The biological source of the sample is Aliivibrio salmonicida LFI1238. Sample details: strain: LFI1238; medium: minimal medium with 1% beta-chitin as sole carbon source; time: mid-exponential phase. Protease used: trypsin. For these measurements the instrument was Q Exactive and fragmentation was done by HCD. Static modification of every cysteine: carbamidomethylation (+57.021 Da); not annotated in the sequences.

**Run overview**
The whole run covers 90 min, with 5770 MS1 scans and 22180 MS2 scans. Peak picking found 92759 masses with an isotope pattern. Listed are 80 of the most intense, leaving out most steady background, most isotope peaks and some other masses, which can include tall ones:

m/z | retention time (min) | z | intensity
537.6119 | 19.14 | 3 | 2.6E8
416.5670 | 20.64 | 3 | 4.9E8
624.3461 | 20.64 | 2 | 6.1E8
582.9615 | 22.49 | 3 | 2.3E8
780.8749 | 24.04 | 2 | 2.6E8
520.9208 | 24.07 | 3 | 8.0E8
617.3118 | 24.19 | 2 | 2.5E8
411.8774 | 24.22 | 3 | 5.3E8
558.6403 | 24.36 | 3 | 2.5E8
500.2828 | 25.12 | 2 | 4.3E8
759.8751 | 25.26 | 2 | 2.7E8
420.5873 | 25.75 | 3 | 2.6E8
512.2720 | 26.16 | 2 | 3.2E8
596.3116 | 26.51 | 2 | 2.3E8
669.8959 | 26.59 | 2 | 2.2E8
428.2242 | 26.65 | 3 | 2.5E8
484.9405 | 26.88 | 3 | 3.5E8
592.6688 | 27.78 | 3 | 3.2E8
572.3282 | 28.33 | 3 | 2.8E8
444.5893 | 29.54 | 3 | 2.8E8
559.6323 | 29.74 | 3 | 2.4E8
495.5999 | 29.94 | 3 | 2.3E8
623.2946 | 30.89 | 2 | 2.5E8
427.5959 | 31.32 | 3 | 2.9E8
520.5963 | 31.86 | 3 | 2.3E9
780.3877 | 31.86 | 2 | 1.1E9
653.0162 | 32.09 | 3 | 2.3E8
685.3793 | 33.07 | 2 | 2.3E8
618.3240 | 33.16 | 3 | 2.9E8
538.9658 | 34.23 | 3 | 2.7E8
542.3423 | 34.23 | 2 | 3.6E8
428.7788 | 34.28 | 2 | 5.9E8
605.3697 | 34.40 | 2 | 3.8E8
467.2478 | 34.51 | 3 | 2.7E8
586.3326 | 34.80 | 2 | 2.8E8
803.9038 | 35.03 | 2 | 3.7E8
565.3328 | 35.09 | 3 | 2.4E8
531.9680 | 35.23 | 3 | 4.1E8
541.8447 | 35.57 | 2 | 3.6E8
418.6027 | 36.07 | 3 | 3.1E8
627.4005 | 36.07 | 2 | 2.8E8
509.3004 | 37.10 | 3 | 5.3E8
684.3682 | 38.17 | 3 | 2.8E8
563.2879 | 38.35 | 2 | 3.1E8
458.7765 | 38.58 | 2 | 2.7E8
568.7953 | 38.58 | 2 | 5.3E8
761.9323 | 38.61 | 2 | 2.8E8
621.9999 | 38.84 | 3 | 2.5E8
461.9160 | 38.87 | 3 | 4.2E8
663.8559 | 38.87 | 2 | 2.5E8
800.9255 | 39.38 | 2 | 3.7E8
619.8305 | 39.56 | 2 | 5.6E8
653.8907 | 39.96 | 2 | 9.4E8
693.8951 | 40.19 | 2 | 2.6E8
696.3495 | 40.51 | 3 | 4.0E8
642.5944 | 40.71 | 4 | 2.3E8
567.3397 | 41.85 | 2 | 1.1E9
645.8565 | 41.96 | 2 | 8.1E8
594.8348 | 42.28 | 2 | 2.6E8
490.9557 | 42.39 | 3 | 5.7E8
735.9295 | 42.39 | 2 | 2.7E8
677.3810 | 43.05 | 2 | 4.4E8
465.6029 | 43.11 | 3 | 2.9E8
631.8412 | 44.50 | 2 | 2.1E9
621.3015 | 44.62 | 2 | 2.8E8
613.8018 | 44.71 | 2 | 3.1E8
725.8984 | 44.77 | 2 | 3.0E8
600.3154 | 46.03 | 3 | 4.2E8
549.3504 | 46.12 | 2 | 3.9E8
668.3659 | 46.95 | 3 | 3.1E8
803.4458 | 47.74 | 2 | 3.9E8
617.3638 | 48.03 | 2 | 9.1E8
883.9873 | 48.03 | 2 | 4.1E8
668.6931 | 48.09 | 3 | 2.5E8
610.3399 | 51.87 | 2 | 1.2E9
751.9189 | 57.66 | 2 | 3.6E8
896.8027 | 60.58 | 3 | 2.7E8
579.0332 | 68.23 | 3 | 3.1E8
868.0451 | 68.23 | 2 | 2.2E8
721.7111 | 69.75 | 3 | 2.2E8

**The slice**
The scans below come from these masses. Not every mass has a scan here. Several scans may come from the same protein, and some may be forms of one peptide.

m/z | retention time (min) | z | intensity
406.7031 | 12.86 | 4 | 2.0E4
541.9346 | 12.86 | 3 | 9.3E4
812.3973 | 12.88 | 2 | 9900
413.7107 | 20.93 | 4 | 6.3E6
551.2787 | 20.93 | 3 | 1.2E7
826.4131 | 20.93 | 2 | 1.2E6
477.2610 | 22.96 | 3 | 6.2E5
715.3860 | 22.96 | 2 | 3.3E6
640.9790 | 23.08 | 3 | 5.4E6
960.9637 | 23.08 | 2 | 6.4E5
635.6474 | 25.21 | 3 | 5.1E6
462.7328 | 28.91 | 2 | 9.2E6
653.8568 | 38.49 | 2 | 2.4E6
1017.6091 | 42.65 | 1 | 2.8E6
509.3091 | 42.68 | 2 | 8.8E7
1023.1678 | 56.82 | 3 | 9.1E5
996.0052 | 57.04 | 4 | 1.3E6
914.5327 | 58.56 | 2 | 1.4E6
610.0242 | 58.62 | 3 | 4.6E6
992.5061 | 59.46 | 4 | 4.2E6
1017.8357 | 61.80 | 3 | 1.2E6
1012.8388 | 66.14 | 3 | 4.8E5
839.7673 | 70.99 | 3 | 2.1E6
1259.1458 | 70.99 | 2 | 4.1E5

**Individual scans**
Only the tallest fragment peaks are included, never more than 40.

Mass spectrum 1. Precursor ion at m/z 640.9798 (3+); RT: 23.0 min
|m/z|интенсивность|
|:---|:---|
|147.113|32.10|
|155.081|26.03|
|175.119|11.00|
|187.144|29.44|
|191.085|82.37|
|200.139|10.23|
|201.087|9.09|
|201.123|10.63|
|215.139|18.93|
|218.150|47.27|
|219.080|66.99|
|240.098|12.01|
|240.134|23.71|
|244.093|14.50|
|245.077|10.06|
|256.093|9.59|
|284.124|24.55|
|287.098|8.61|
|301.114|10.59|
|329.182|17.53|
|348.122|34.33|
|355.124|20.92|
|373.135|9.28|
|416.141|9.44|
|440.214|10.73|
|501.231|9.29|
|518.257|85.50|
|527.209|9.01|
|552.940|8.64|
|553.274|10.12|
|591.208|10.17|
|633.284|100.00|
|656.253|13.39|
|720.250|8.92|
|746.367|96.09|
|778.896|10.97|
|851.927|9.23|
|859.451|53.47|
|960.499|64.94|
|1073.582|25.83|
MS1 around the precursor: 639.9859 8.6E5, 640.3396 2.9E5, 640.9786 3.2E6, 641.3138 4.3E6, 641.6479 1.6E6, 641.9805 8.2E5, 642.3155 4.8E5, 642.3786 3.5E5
Peak assignments:
m/z 147.113: y1
m/z 155.081: b2-64
m/z 187.144: int. LT-28
m/z 191.085: a2
m/z 200.139: y2-18
m/z 201.087: int. AE
m/z 201.123: y2-17
m/z 215.139: int. LT
m/z 218.150: y2
m/z 219.080: b2
m/z 244.093: int. QD
m/z 245.077: int. DE
m/z 284.124: b3-64
m/z 287.098: int. DGN
m/z 301.114: int. GNE
m/z 329.182: y3-18
m/z 348.122: b3
m/z 355.124: int. EQD-18
m/z 373.135: int. EQD
m/z 416.141: int. DGNE
m/z 501.231: y5-17
m/z 518.257: y5
m/z 527.209: b5-64
m/z 591.208: b5
m/z 633.284: y6
m/z 656.253: b6-64
m/z 720.250: b6
m/z 746.367: y7
m/z 778.896: y14-17(2+)
m/z 851.927: y15(2+)
m/z 859.451: y8
m/z 960.499: y9
m/z 1073.582: y10
Match: M(ox)AEQDEKLTLLDGNEAK
Confidence: very strong, 99%
Source protein: Phenylalanine--tRNA ligase beta subunit (pheT, B6EN07)

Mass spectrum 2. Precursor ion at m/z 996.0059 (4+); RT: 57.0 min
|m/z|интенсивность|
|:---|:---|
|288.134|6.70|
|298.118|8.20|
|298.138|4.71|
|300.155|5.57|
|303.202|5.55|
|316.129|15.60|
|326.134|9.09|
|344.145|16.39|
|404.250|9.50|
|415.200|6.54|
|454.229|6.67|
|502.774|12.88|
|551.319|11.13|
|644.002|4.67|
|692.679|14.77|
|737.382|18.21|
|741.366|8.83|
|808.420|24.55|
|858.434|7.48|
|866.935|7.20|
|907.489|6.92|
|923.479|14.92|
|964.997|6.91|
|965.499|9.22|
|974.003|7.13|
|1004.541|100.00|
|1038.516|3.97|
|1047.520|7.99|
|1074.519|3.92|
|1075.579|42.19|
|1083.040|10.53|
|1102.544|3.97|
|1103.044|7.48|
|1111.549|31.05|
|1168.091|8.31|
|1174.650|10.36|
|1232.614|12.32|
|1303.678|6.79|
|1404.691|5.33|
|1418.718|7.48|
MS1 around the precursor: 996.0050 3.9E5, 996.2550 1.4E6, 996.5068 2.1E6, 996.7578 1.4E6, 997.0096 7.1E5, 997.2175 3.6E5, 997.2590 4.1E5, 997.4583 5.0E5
Peak assignments:
m/z 288.134: a2
m/z 298.118: b2-18
m/z 300.155: int. GLE
m/z 303.202: y3
m/z 316.129: b2
m/z 326.134: int. EVD-18
m/z 344.145: int. EVD
m/z 404.250: y4
m/z 415.200: b3
m/z 454.229: int. PVAGE
m/z 502.774: y10(2+)
m/z 551.319: y5
m/z 737.382: y7
m/z 741.366: b20(3+)
m/z 808.420: y8
m/z 866.935: b15(2+)
m/z 907.489: y9
m/z 923.479: b16(2+)
m/z 964.997: b17-18(2+)
m/z 965.499: b17-18(2+) iso1
m/z 974.003: b17(2+)
m/z 1004.541: y10
m/z 1038.516: b18-18(2+)
m/z 1047.520: b18(2+)
m/z 1074.519: b19-17(2+)
m/z 1075.579: y11
m/z 1083.040: b19(2+)
m/z 1102.544: b20-18(2+)
m/z 1103.044: b20-17(2+)
m/z 1111.549: b20(2+)
m/z 1168.091: b21(2+)
m/z 1174.650: y12
m/z 1232.614: b22(2+)
m/z 1418.718: y14
Match: EWVKPAINSEELAHQITM(ox)AGLEVDEVAPVAGEFTGVK
Confidence: very strong, 99%
Source protein: Phenylalanine--tRNA ligase beta subunit (pheT, B6EN07)

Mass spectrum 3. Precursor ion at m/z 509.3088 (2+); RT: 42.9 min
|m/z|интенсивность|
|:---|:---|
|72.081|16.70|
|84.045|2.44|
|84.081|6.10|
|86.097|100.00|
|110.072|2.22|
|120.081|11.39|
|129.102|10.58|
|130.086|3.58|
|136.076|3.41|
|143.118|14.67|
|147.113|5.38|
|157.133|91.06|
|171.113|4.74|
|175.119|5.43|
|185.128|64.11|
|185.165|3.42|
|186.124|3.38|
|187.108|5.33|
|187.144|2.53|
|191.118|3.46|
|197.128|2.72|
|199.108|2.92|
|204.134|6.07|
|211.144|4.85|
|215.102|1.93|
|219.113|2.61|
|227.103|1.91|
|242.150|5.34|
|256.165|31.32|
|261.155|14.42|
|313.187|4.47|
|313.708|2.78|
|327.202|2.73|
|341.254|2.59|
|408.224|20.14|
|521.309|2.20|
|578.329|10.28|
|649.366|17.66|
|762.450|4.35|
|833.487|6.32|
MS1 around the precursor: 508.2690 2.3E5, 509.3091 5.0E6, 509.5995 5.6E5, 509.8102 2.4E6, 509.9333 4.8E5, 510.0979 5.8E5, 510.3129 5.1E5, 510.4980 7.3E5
Peak assignments:
m/z 84.081: imm K-17
m/z 86.097: imm L/I
m/z 120.081: imm F
m/z 129.102: y1-18
m/z 130.086: y1-17
m/z 143.118: int. GI-28
m/z 147.113: y1
m/z 157.133: a2
m/z 171.113: int. GI
m/z 185.128: b2
m/z 186.124: y2-18
m/z 187.108: y2-17
m/z 204.134: y2
m/z 242.150: int. IAG
m/z 256.165: b3
m/z 261.155: y3
m/z 313.187: int. AIAG
m/z 408.224: y4
m/z 521.309: y5
m/z 578.329: y6
m/z 649.366: y7
m/z 762.450: y8
m/z 833.487: y9
Match: ALAIAGIFGGK
Confidence: very strong, 99%
Source protein: Phenylalanine--tRNA ligase beta subunit (pheT, B6EN07)

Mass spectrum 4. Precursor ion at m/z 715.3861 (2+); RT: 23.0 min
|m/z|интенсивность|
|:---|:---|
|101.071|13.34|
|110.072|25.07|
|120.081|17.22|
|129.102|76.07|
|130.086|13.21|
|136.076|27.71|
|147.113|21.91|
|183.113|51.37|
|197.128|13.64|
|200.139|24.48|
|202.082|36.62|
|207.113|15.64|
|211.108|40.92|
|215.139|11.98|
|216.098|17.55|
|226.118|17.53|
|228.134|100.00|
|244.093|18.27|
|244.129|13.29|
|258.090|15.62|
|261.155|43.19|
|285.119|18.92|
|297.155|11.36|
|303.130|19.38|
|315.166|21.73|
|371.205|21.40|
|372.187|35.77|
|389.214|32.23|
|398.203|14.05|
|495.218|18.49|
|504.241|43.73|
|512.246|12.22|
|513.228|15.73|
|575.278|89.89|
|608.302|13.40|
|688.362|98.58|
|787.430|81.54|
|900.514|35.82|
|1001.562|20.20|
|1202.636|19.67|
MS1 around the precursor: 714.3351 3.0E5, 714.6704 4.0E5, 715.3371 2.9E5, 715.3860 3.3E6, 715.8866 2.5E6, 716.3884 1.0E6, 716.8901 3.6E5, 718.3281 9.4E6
Peak assignments:
m/z 101.071: imm Q
m/z 129.102: y1-18
m/z 130.086: y1-17
m/z 147.113: y1
m/z 197.128: int. TL-18
m/z 200.139: a2
m/z 202.082: int. NS
m/z 211.108: b2-17
m/z 215.139: int. TL
m/z 216.098: int. NT
m/z 228.134: b2
m/z 244.093: int. DQ
m/z 244.129: y2-17
m/z 261.155: y2
m/z 285.119: int. SNT-18
m/z 297.155: b3-18
m/z 303.130: int. SNT
m/z 315.166: b3
m/z 371.205: y3-18
m/z 372.187: y3-17
m/z 389.214: y3
m/z 504.241: y4
m/z 512.246: b5-18
m/z 513.228: b5-17
m/z 575.278: y5
m/z 688.362: y6
m/z 787.430: y7
m/z 900.514: y8
m/z 1001.562: y9
m/z 1202.636: y11
Match: LNSNTLVIADQNK
Confidence: very strong, 99%
Source protein: Phenylalanine--tRNA ligase beta subunit (pheT, B6EN07)

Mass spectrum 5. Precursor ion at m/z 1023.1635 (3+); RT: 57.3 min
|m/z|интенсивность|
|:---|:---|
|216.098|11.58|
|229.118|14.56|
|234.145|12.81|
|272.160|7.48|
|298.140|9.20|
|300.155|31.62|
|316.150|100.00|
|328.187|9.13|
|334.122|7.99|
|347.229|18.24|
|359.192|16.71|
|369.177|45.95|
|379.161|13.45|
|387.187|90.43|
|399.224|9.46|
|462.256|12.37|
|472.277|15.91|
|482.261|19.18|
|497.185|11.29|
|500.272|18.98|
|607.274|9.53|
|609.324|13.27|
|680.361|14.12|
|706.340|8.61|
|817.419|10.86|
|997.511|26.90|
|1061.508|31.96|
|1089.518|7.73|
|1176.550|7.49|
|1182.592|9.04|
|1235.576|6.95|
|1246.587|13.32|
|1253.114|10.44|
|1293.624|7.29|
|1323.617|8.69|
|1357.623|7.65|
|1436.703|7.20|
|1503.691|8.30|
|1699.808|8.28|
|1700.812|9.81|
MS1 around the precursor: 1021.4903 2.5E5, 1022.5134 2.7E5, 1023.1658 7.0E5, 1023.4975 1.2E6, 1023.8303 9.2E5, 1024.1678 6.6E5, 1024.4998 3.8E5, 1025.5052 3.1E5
Peak assignments:
m/z 216.098: int. TN
m/z 229.118: int. ID
m/z 234.145: y2
m/z 298.140: b3-18
m/z 300.155: int. IDA
m/z 316.150: b3
m/z 328.187: int. IVD
m/z 347.229: y3
m/z 359.192: a4
m/z 369.177: b4-18
m/z 379.161: int. TNY
m/z 387.187: b4
m/z 399.224: int. DAIV
m/z 462.256: y4
m/z 472.277: a5
m/z 482.261: b5-18
m/z 500.272: b5
m/z 609.324: y5
m/z 680.361: y6
m/z 817.419: y7
m/z 997.511: y9-64
m/z 1061.508: y9
m/z 1182.592: y11-64
m/z 1246.587: y11
m/z 1357.623: y12-17
m/z 1503.691: y13
m/z 1699.808: y15-64
m/z 1700.812: y15-64 iso1
Match: SIDAIVDITNYVM(ox)LEQGQPM(ox)HAFDLSK
Confidence: strong, 90%
Source protein: Phenylalanine--tRNA ligase beta subunit (pheT, B6EN07)

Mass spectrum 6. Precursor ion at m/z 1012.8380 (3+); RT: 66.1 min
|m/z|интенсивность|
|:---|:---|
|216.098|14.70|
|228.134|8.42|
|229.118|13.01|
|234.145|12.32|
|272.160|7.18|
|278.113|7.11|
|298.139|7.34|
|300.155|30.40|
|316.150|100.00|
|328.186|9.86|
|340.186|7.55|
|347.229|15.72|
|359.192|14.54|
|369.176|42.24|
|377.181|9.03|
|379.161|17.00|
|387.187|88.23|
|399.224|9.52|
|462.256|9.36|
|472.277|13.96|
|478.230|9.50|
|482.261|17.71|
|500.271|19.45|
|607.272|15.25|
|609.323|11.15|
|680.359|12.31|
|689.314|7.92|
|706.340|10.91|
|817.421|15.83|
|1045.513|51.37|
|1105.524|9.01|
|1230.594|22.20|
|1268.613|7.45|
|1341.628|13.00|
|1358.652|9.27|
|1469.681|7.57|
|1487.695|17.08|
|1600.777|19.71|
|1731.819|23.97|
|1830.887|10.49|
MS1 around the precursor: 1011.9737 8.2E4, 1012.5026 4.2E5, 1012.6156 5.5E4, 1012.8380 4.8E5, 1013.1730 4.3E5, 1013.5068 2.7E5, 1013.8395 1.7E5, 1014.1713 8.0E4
Peak assignments:
m/z 216.098: int. TN
m/z 229.118: int. ID
m/z 234.145: y2
m/z 278.113: int. NY
m/z 298.139: b3-18
m/z 300.155: int. IDA
m/z 316.150: b3
m/z 328.186: int. IVD
m/z 347.229: y3
m/z 359.192: a4
m/z 369.176: b4-18
m/z 377.181: int. NYV
m/z 379.161: int. TNY
m/z 387.187: b4
m/z 399.224: int. DAIV
m/z 462.256: y4
m/z 472.277: a5
m/z 478.230: int. TNYV
m/z 482.261: b5-18
m/z 500.271: b5
m/z 609.323: y5
m/z 680.359: y6
m/z 817.421: y7
m/z 1045.513: y9
m/z 1230.594: y11
m/z 1268.613: y22(2+)
m/z 1341.628: y12-17
m/z 1358.652: y12
m/z 1469.681: y13-18
m/z 1487.695: y13
m/z 1600.777: y14
m/z 1731.819: y15
m/z 1830.887: y16
Match: SIDAIVDITNYVMLEQGQPMHAFDLSK isolated at M+1
Confidence: very strong, 98%
Source protein: Phenylalanine--tRNA ligase beta subunit (pheT, B6EN07)

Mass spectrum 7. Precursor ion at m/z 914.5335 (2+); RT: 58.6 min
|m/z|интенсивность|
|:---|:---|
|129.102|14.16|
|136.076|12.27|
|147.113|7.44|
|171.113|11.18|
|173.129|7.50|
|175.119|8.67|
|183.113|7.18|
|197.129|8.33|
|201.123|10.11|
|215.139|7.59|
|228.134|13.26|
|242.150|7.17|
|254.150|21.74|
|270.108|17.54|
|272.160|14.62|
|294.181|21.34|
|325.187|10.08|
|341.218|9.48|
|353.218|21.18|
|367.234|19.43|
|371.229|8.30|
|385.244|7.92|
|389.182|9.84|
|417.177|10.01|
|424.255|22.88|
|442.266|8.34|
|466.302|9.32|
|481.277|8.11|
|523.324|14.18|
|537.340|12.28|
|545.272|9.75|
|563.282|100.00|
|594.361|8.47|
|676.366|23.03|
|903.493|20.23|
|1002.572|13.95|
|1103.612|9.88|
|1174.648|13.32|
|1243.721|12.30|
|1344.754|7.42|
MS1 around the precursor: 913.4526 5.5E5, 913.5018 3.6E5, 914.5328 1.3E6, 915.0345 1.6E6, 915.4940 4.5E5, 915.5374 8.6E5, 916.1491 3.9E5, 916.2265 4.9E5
Peak assignments:
m/z 129.102: y1-18
m/z 147.113: y1
m/z 171.113: b2
m/z 173.129: int. TV-28
m/z 183.113: int. TV-18
m/z 197.129: int. LT-18
m/z 201.123: int. TV
m/z 215.139: int. LT
m/z 228.134: int. VGA
m/z 242.150: int. AVA
m/z 254.150: int. GLT-18
m/z 270.108: int. PGD
m/z 272.160: int. GLT
m/z 294.181: y2
m/z 341.218: int. VAVA
m/z 367.234: b4-18
m/z 371.229: int. GLTV
m/z 385.244: b4
m/z 417.177: int. PGDF
m/z 466.302: b5-18
m/z 537.340: b6-18
m/z 545.272: y5-18
m/z 563.282: y5
m/z 676.366: y6
m/z 903.493: y9
m/z 1103.612: y11
m/z 1174.648: y12
m/z 1344.754: y14
Match: LGLTVAVATVGAVLPGDFK
Confidence: very strong, 98%
Source protein: Phenylalanine--tRNA ligase beta subunit (pheT, B6EN07)

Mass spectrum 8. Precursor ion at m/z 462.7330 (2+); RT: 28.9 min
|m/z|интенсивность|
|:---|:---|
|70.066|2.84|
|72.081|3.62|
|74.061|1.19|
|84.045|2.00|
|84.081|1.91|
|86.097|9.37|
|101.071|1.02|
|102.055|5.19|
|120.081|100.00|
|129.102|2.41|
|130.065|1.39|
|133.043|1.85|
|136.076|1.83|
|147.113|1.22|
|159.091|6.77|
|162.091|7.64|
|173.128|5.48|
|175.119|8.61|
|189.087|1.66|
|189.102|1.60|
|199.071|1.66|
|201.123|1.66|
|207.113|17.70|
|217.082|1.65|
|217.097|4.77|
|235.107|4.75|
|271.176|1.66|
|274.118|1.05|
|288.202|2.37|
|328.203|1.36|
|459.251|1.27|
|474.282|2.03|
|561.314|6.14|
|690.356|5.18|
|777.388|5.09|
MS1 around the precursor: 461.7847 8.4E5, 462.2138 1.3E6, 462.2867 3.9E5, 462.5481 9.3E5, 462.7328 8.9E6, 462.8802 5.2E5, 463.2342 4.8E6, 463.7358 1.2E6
Peak assignments:
m/z 84.045: imm E-18
m/z 86.097: imm L/I
m/z 102.055: imm E
m/z 120.081: imm F
m/z 159.091: imm W
m/z 175.119: y1
m/z 189.087: int. SE-28
m/z 199.071: int. SE-18
m/z 207.113: a2
m/z 217.082: int. SE
m/z 217.097: b2-18
m/z 235.107: b2
m/z 271.176: y2-17
m/z 274.118: int. SW
m/z 288.202: y2
m/z 474.282: y3
m/z 561.314: y4
m/z 690.356: y5
m/z 777.388: y6
Match: FSESWLR
Confidence: very strong, 99%
Source protein: Phenylalanine--tRNA ligase beta subunit (pheT, B6EN07)

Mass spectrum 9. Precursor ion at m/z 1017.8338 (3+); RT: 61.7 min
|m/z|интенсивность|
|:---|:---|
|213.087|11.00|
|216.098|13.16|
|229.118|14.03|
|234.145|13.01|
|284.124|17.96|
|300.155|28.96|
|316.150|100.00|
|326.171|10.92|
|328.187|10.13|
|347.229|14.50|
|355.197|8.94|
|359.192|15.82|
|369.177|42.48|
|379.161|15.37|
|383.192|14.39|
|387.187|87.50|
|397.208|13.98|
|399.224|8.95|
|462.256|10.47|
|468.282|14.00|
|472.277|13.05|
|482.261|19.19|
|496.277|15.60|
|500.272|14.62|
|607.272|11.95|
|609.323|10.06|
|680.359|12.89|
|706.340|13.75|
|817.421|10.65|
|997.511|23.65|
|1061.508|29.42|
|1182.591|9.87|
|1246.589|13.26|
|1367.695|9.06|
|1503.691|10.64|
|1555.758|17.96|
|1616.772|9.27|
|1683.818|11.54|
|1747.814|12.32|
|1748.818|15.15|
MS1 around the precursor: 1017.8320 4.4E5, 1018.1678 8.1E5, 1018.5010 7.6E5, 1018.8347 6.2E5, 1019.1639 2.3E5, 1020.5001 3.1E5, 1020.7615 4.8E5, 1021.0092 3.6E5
Compared with scan 5, the neutral mass is about 15.99 Da lighter. Shared peaks include scan 5's y3, y4, y5, y6, y7, y9, y11 and y13.
Peak assignments:
m/z 216.098: int. TN
m/z 229.118: int. ID
m/z 234.145: y2
m/z 300.155: int. IDA
m/z 316.150: b3
m/z 328.187: int. IVD
m/z 347.229: y3
m/z 359.192: a4
m/z 369.177: b4-18
m/z 379.161: int. TNY
m/z 387.187: b4
m/z 399.224: int. DAIV
m/z 462.256: y4
m/z 472.277: a5
m/z 482.261: b5-18
m/z 500.272: b5
m/z 609.323: y5
m/z 680.359: y6
m/z 817.421: y7
m/z 997.511: y9-64
m/z 1061.508: y9
m/z 1182.591: y11-64
m/z 1246.589: y11
m/z 1503.691: y13
m/z 1616.772: y14
m/z 1683.818: y15-64
m/z 1747.814: y15
m/z 1748.818: y15 iso1
Match: SIDAIVDITNYVMLEQGQPM(ox)HAFDLSK
Confidence: very strong, 99%
Source protein: Phenylalanine--tRNA ligase beta subunit (pheT, B6EN07)

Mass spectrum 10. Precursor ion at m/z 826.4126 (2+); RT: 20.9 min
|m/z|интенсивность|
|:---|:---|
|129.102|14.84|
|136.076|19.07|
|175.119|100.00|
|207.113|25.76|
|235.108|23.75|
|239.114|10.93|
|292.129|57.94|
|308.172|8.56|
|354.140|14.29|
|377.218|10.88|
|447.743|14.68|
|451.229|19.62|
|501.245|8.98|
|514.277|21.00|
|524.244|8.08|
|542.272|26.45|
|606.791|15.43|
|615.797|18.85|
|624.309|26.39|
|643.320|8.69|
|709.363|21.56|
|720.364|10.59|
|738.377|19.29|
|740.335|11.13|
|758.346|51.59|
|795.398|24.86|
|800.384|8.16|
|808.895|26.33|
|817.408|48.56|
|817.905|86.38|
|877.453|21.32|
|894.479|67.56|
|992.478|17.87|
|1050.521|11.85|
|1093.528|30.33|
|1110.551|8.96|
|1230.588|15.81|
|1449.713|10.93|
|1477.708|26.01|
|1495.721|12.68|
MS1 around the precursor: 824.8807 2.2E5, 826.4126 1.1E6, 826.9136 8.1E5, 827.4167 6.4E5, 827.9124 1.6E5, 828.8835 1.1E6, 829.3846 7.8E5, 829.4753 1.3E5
Peak assignments:
m/z 136.076: imm Y
m/z 175.119: y1
m/z 207.113: a2
m/z 235.108: b2
m/z 239.114: int. HT
m/z 292.129: b3
m/z 308.172: int. GLH
m/z 354.140: int. HTD
m/z 447.743: y7(2+)
m/z 451.229: y3
m/z 514.277: a5
m/z 542.272: b5
m/z 615.797: y10-17(2+)
m/z 624.309: y10(2+)
m/z 643.320: b6
m/z 709.363: y12(2+)
m/z 740.335: b7-18
m/z 758.346: b7
m/z 817.408: precursor-18(2+)
m/z 817.905: precursor-17(2+)
m/z 877.453: y7-17
m/z 894.479: y7
m/z 992.478: y8-17
m/z 1093.528: y9-17
m/z 1110.551: y9
m/z 1230.588: y10-17
m/z 1449.713: a13
m/z 1477.708: b13
Match: AYGLHTDSSLRFER
Confidence: very strong, 99%
Source protein: Phenylalanine--tRNA ligase beta subunit (pheT, B6EN07)

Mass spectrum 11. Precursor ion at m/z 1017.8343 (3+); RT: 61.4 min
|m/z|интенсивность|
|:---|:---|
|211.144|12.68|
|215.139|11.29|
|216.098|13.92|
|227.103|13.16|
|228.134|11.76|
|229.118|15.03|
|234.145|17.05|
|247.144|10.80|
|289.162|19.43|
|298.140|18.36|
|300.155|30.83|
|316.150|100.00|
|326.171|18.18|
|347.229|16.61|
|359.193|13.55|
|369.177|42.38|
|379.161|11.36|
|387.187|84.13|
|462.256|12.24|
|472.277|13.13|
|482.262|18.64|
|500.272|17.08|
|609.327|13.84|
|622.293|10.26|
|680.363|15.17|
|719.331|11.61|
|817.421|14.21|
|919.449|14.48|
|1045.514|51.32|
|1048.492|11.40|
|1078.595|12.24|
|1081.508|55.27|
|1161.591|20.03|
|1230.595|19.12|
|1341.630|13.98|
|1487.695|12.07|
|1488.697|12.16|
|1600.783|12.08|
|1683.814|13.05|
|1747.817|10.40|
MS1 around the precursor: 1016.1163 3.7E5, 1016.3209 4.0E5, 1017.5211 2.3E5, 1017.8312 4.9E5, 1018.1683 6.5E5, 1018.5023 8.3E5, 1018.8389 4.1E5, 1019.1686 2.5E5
Same precursor as scan 9 and at about the same time. A modification may sit on another residue here, which would move the fragments between the two sites. Recurring here: scan 9's b5, y2, y3, y4, y5, y6, y7 and y15.
Peak assignments:
m/z 215.139: int. IT
m/z 216.098: int. TN
m/z 229.118: int. ID
m/z 234.145: y2
m/z 298.140: b3-18
m/z 300.155: int. IDA
m/z 316.150: b3
m/z 347.229: y3
m/z 359.193: a4
m/z 369.177: b4-18
m/z 379.161: int. TNY
m/z 387.187: b4
m/z 462.256: y4
m/z 472.277: a5
m/z 482.262: b5-18
m/z 500.272: b5
m/z 609.327: y5
m/z 680.363: y6
m/z 817.421: y7
m/z 1045.514: y9
m/z 1230.595: y11
m/z 1341.630: y12-17
m/z 1487.695: y13
m/z 1488.697: y13 iso1
m/z 1600.783: y14
m/z 1683.814: y15-64
m/z 1747.817: y15
Match: SIDAIVDITNYVM(ox)LEQGQPMHAFDLSK
Confidence: very strong, 99%
Source protein: Phenylalanine--tRNA ligase beta subunit (pheT, B6EN07)

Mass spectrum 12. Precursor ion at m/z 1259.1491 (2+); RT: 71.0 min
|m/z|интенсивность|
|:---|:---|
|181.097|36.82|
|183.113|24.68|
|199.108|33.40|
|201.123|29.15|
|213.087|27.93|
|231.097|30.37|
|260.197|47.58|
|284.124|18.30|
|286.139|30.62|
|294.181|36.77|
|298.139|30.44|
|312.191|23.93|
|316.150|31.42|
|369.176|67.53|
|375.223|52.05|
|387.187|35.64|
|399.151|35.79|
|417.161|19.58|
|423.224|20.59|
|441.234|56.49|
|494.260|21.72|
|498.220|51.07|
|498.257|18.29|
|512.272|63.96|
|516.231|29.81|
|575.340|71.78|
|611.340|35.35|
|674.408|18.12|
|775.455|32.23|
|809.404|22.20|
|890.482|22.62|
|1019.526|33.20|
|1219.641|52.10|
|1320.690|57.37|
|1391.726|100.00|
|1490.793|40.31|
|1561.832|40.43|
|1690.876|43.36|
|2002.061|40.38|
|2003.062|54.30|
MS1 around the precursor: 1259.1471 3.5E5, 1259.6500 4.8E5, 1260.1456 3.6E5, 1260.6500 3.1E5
Peak assignments:
m/z 181.097: int. PT-18
m/z 183.113: int. VT-18
m/z 199.108: int. PT
m/z 201.123: int. VT
m/z 213.087: int. TE-18
m/z 231.097: int. TE
m/z 260.197: y2
m/z 286.139: b3
m/z 294.181: int. PTI-18
m/z 298.139: int. DVT-18
m/z 312.191: int. PTI
m/z 316.150: int. DVT
m/z 369.176: b4-18
m/z 375.223: y3
m/z 387.187: b4
m/z 441.234: int. EPTI
m/z 498.220: b5-18
m/z 512.272: int. PTIEA
m/z 516.231: b5
m/z 575.340: y5
m/z 611.340: int. PTIEAV
m/z 674.408: y6
m/z 775.455: y7
m/z 809.404: b8-18
m/z 890.482: y8
m/z 1019.526: y9
m/z 1219.641: y11
m/z 1320.690: y12
m/z 1391.726: y13
m/z 1490.793: y14
m/z 1561.832: y15
m/z 1690.876: y16
m/z 2002.061: y19
m/z 2003.062: y19 iso1
Match: ADVTEPTIEAVATSIEDTVSIDIK
Confidence: very strong, 99%
Source protein: Phenylalanine--tRNA ligase beta subunit (pheT, B6EN07)

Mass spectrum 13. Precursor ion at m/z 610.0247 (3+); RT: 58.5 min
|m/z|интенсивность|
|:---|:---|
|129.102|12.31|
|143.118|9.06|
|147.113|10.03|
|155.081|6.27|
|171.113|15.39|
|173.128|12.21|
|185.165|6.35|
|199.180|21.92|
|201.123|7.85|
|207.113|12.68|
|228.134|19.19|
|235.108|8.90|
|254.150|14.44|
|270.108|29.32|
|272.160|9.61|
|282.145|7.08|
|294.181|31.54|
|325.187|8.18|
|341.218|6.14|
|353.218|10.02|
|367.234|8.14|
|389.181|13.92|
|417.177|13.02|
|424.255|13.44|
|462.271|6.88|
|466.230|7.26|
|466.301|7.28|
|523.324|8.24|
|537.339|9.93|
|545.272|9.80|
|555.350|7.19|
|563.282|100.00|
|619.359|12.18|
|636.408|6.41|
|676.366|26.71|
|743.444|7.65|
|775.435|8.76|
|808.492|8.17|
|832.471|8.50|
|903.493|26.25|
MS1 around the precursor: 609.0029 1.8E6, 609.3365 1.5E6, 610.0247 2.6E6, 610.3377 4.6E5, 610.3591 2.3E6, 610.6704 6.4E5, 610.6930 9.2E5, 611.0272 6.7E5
Same neutral mass as scan 7, at another charge and at about the same time. Recurring here: scan 7's b2, y1, y2, y5, y6 and y9.
Peak assignments:
m/z 129.102: y1-18
m/z 143.118: a2
m/z 147.113: y1
m/z 155.081: int. PG
m/z 171.113: b2
m/z 173.128: int. TV-28
m/z 201.123: int. TV
m/z 228.134: int. VGA
m/z 254.150: int. GLT-18
m/z 270.108: int. PGD
m/z 272.160: int. GLT
m/z 282.145: y5(2+)
m/z 294.181: y2
m/z 341.218: int. VAVA
m/z 367.234: b4-18
m/z 417.177: int. PGDF
m/z 466.230: y4
m/z 466.301: b5-18
m/z 537.339: b6-18
m/z 545.272: y5-18
m/z 555.350: b6
m/z 563.282: y5
m/z 636.408: b7-18
m/z 676.366: y6
m/z 775.435: y7
m/z 808.492: b9-18
m/z 903.493: y9
Match: LGLTVAVATVGAVLPGDFK
Confidence: very strong, 98%
Source protein: Phenylalanine--tRNA ligase beta subunit (pheT, B6EN07)

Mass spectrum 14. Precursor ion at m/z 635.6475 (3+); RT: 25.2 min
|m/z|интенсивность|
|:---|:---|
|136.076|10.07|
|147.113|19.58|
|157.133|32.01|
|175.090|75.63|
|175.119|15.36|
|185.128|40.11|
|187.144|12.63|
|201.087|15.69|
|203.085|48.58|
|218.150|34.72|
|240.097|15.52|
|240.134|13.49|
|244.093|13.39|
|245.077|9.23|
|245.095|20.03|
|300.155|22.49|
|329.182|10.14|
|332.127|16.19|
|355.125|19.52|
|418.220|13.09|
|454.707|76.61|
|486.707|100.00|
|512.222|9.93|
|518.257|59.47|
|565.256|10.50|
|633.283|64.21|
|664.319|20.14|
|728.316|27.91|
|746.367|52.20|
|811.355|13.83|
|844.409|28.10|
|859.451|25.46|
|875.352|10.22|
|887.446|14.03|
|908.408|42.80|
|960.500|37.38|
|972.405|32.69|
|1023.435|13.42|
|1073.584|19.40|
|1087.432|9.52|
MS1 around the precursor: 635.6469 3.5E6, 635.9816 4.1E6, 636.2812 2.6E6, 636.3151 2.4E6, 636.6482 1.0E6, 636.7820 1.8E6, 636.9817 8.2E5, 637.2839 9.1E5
Against scan 1, the neutral mass is about 16.00 Da lighter. Shared peaks include that scan's y1, y2, y5, y6, y7, y8, y9 and y10. Shifted by that mass: that scan's b2 to 203.085, b3 to 332.127.
Peak assignments:
m/z 147.113: y1
m/z 175.090: a2
m/z 201.087: int. AE
m/z 203.085: b2
m/z 218.150: y2
m/z 244.093: int. QD
m/z 245.077: int. DE
m/z 329.182: y3-18
m/z 332.127: b3
m/z 518.257: y5
m/z 633.283: y6
m/z 746.367: y7
m/z 859.451: y8
m/z 887.446: y16(2+)
m/z 960.500: y9
m/z 1073.584: y10
Match: MAEQDEKLTLLDGNEAK
Confidence: very strong, 99%
Source protein: Phenylalanine--tRNA ligase beta subunit (pheT, B6EN07)

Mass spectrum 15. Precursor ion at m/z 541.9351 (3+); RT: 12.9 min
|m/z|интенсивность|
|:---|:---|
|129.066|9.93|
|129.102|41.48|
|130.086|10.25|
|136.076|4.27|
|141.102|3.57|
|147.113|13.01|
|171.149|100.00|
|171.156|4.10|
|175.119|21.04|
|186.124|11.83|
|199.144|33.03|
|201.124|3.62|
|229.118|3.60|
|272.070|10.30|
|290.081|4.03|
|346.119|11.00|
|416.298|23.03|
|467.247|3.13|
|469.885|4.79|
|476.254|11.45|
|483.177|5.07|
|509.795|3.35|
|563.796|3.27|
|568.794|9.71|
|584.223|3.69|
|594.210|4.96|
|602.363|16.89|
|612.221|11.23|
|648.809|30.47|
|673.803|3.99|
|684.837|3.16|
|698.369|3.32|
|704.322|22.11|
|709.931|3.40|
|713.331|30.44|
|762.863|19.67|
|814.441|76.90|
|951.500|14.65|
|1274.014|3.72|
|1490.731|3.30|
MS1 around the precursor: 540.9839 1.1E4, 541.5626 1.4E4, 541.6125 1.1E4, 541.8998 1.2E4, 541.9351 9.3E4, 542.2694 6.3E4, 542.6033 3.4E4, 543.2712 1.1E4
Peak assignments:
m/z 171.149: a2
m/z 175.119: y1
m/z 199.144: b2
m/z 201.124: int. VE-28
m/z 229.118: int. VE
m/z 272.070: int. EC-18
m/z 290.081: int. EC
m/z 346.119: int. CGQ
m/z 416.298: y3
m/z 467.247: y8-18(2+)
m/z 476.254: y8(2+)
m/z 483.177: int. CGQH
m/z 568.794: y10(2+)
m/z 602.363: y5
m/z 648.809: y11(2+)
m/z 704.322: y12-18(2+)
m/z 713.331: y12(2+)
m/z 762.863: y13(2+)
m/z 814.441: y7
m/z 951.500: y8
Match: VVECGQHPDADKLR
Confidence: very strong, 99%
Source protein: Phenylalanine--tRNA ligase beta subunit (pheT, B6EN07)

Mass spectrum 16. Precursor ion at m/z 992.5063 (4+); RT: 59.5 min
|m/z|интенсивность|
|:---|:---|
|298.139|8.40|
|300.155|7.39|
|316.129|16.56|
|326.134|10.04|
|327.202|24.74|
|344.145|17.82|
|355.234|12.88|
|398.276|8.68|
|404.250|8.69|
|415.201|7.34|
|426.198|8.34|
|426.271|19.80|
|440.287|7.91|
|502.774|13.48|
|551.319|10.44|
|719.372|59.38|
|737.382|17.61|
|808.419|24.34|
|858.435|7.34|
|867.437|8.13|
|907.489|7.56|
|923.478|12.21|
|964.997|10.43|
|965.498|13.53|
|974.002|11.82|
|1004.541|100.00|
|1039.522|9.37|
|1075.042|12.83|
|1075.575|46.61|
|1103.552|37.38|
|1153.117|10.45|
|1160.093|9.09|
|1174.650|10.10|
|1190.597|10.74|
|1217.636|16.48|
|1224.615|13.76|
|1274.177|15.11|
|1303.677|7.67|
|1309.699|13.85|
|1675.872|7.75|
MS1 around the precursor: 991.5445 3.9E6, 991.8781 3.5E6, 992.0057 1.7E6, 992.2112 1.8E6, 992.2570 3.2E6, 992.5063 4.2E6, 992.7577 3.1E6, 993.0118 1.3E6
Peak assignments:
m/z 300.155: int. GLE
m/z 316.129: b2
m/z 326.134: int. EVD-18
m/z 344.145: int. EVD
m/z 404.250: y4
m/z 415.201: b3
m/z 502.774: y10(2+)
m/z 551.319: y5
m/z 719.372: y7-18
m/z 737.382: y7
m/z 808.419: y8
m/z 907.489: y9
m/z 923.478: b16(2+)
m/z 964.997: b17-18(2+)
m/z 965.498: b17-18(2+) iso1
m/z 974.002: b17(2+)
m/z 1004.541: y10
m/z 1039.522: b18(2+)
m/z 1075.042: b19(2+)
m/z 1075.575: y11
m/z 1103.552: b20(2+)
m/z 1160.093: b21(2+)
m/z 1174.650: y12
m/z 1224.615: b22(2+)
m/z 1303.677: y13
Match: EWVKPAINSEELAHQITMAGLEVDEVAPVAGEFTGVK isolated at M+2
Confidence: very strong, 99%
Source protein: Phenylalanine--tRNA ligase beta subunit (pheT, B6EN07)

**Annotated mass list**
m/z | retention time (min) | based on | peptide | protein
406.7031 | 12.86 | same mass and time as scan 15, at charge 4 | VVECGQHPDADKLR | pheT
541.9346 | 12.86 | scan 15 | VVECGQHPDADKLR | pheT
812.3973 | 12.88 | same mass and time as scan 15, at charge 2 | VVECGQHPDADKLR | pheT
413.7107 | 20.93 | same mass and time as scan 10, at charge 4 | AYGLHTDSSLRFER | pheT
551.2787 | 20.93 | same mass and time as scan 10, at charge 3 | AYGLHTDSSLRFER | pheT
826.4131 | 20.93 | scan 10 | AYGLHTDSSLRFER | pheT
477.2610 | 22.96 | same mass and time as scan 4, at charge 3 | LNSNTLVIADQNK | pheT
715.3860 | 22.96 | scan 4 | LNSNTLVIADQNK | pheT
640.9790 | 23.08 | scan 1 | M(ox)AEQDEKLTLLDGNEAK | pheT
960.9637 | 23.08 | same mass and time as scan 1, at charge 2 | M(ox)AEQDEKLTLLDGNEAK | pheT
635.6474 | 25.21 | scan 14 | MAEQDEKLTLLDGNEAK | pheT
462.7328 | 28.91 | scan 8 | FSESWLR | pheT
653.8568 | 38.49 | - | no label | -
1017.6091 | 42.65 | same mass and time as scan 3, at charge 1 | ALAIAGIFGGK | pheT
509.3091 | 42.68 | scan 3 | ALAIAGIFGGK | pheT
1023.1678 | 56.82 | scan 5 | SIDAIVDITNYVM(ox)LEQGQPM(ox)HAFDLSK | pheT
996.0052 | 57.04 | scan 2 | EWVKPAINSEELAHQITM(ox)AGLEVDEVAPVAGEFTGVK | pheT
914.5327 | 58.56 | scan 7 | LGLTVAVATVGAVLPGDFK | pheT
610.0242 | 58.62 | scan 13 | LGLTVAVATVGAVLPGDFK | pheT
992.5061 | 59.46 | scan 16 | EWVKPAINSEELAHQITMAGLEVDEVAPVAGEFTGVK isolated at M+2 | pheT
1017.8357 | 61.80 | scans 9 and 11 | SIDAIVDITNYVM(ox)LEQGQPMHAFDLSK | pheT
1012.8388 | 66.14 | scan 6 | SIDAIVDITNYVMLEQGQPMHAFDLSK isolated at M+1 | pheT
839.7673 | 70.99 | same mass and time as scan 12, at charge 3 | ADVTEPTIEAVATSIEDTVSIDIK | pheT
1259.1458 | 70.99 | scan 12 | ADVTEPTIEAVATSIEDTVSIDIK | pheT

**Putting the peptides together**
- Scans 1, 2, 3, 4, 5, 6, 7, 8, 9, 10, 11, 12, 13, 14, 15 and 16: 10 peptides of Phenylalanine--tRNA ligase beta subunit (pheT, B6EN07). These scans cover residues 3-46, 50-63, 86-104, 185-208, 245-271, 280-320 and 349-362 of its 795 residues.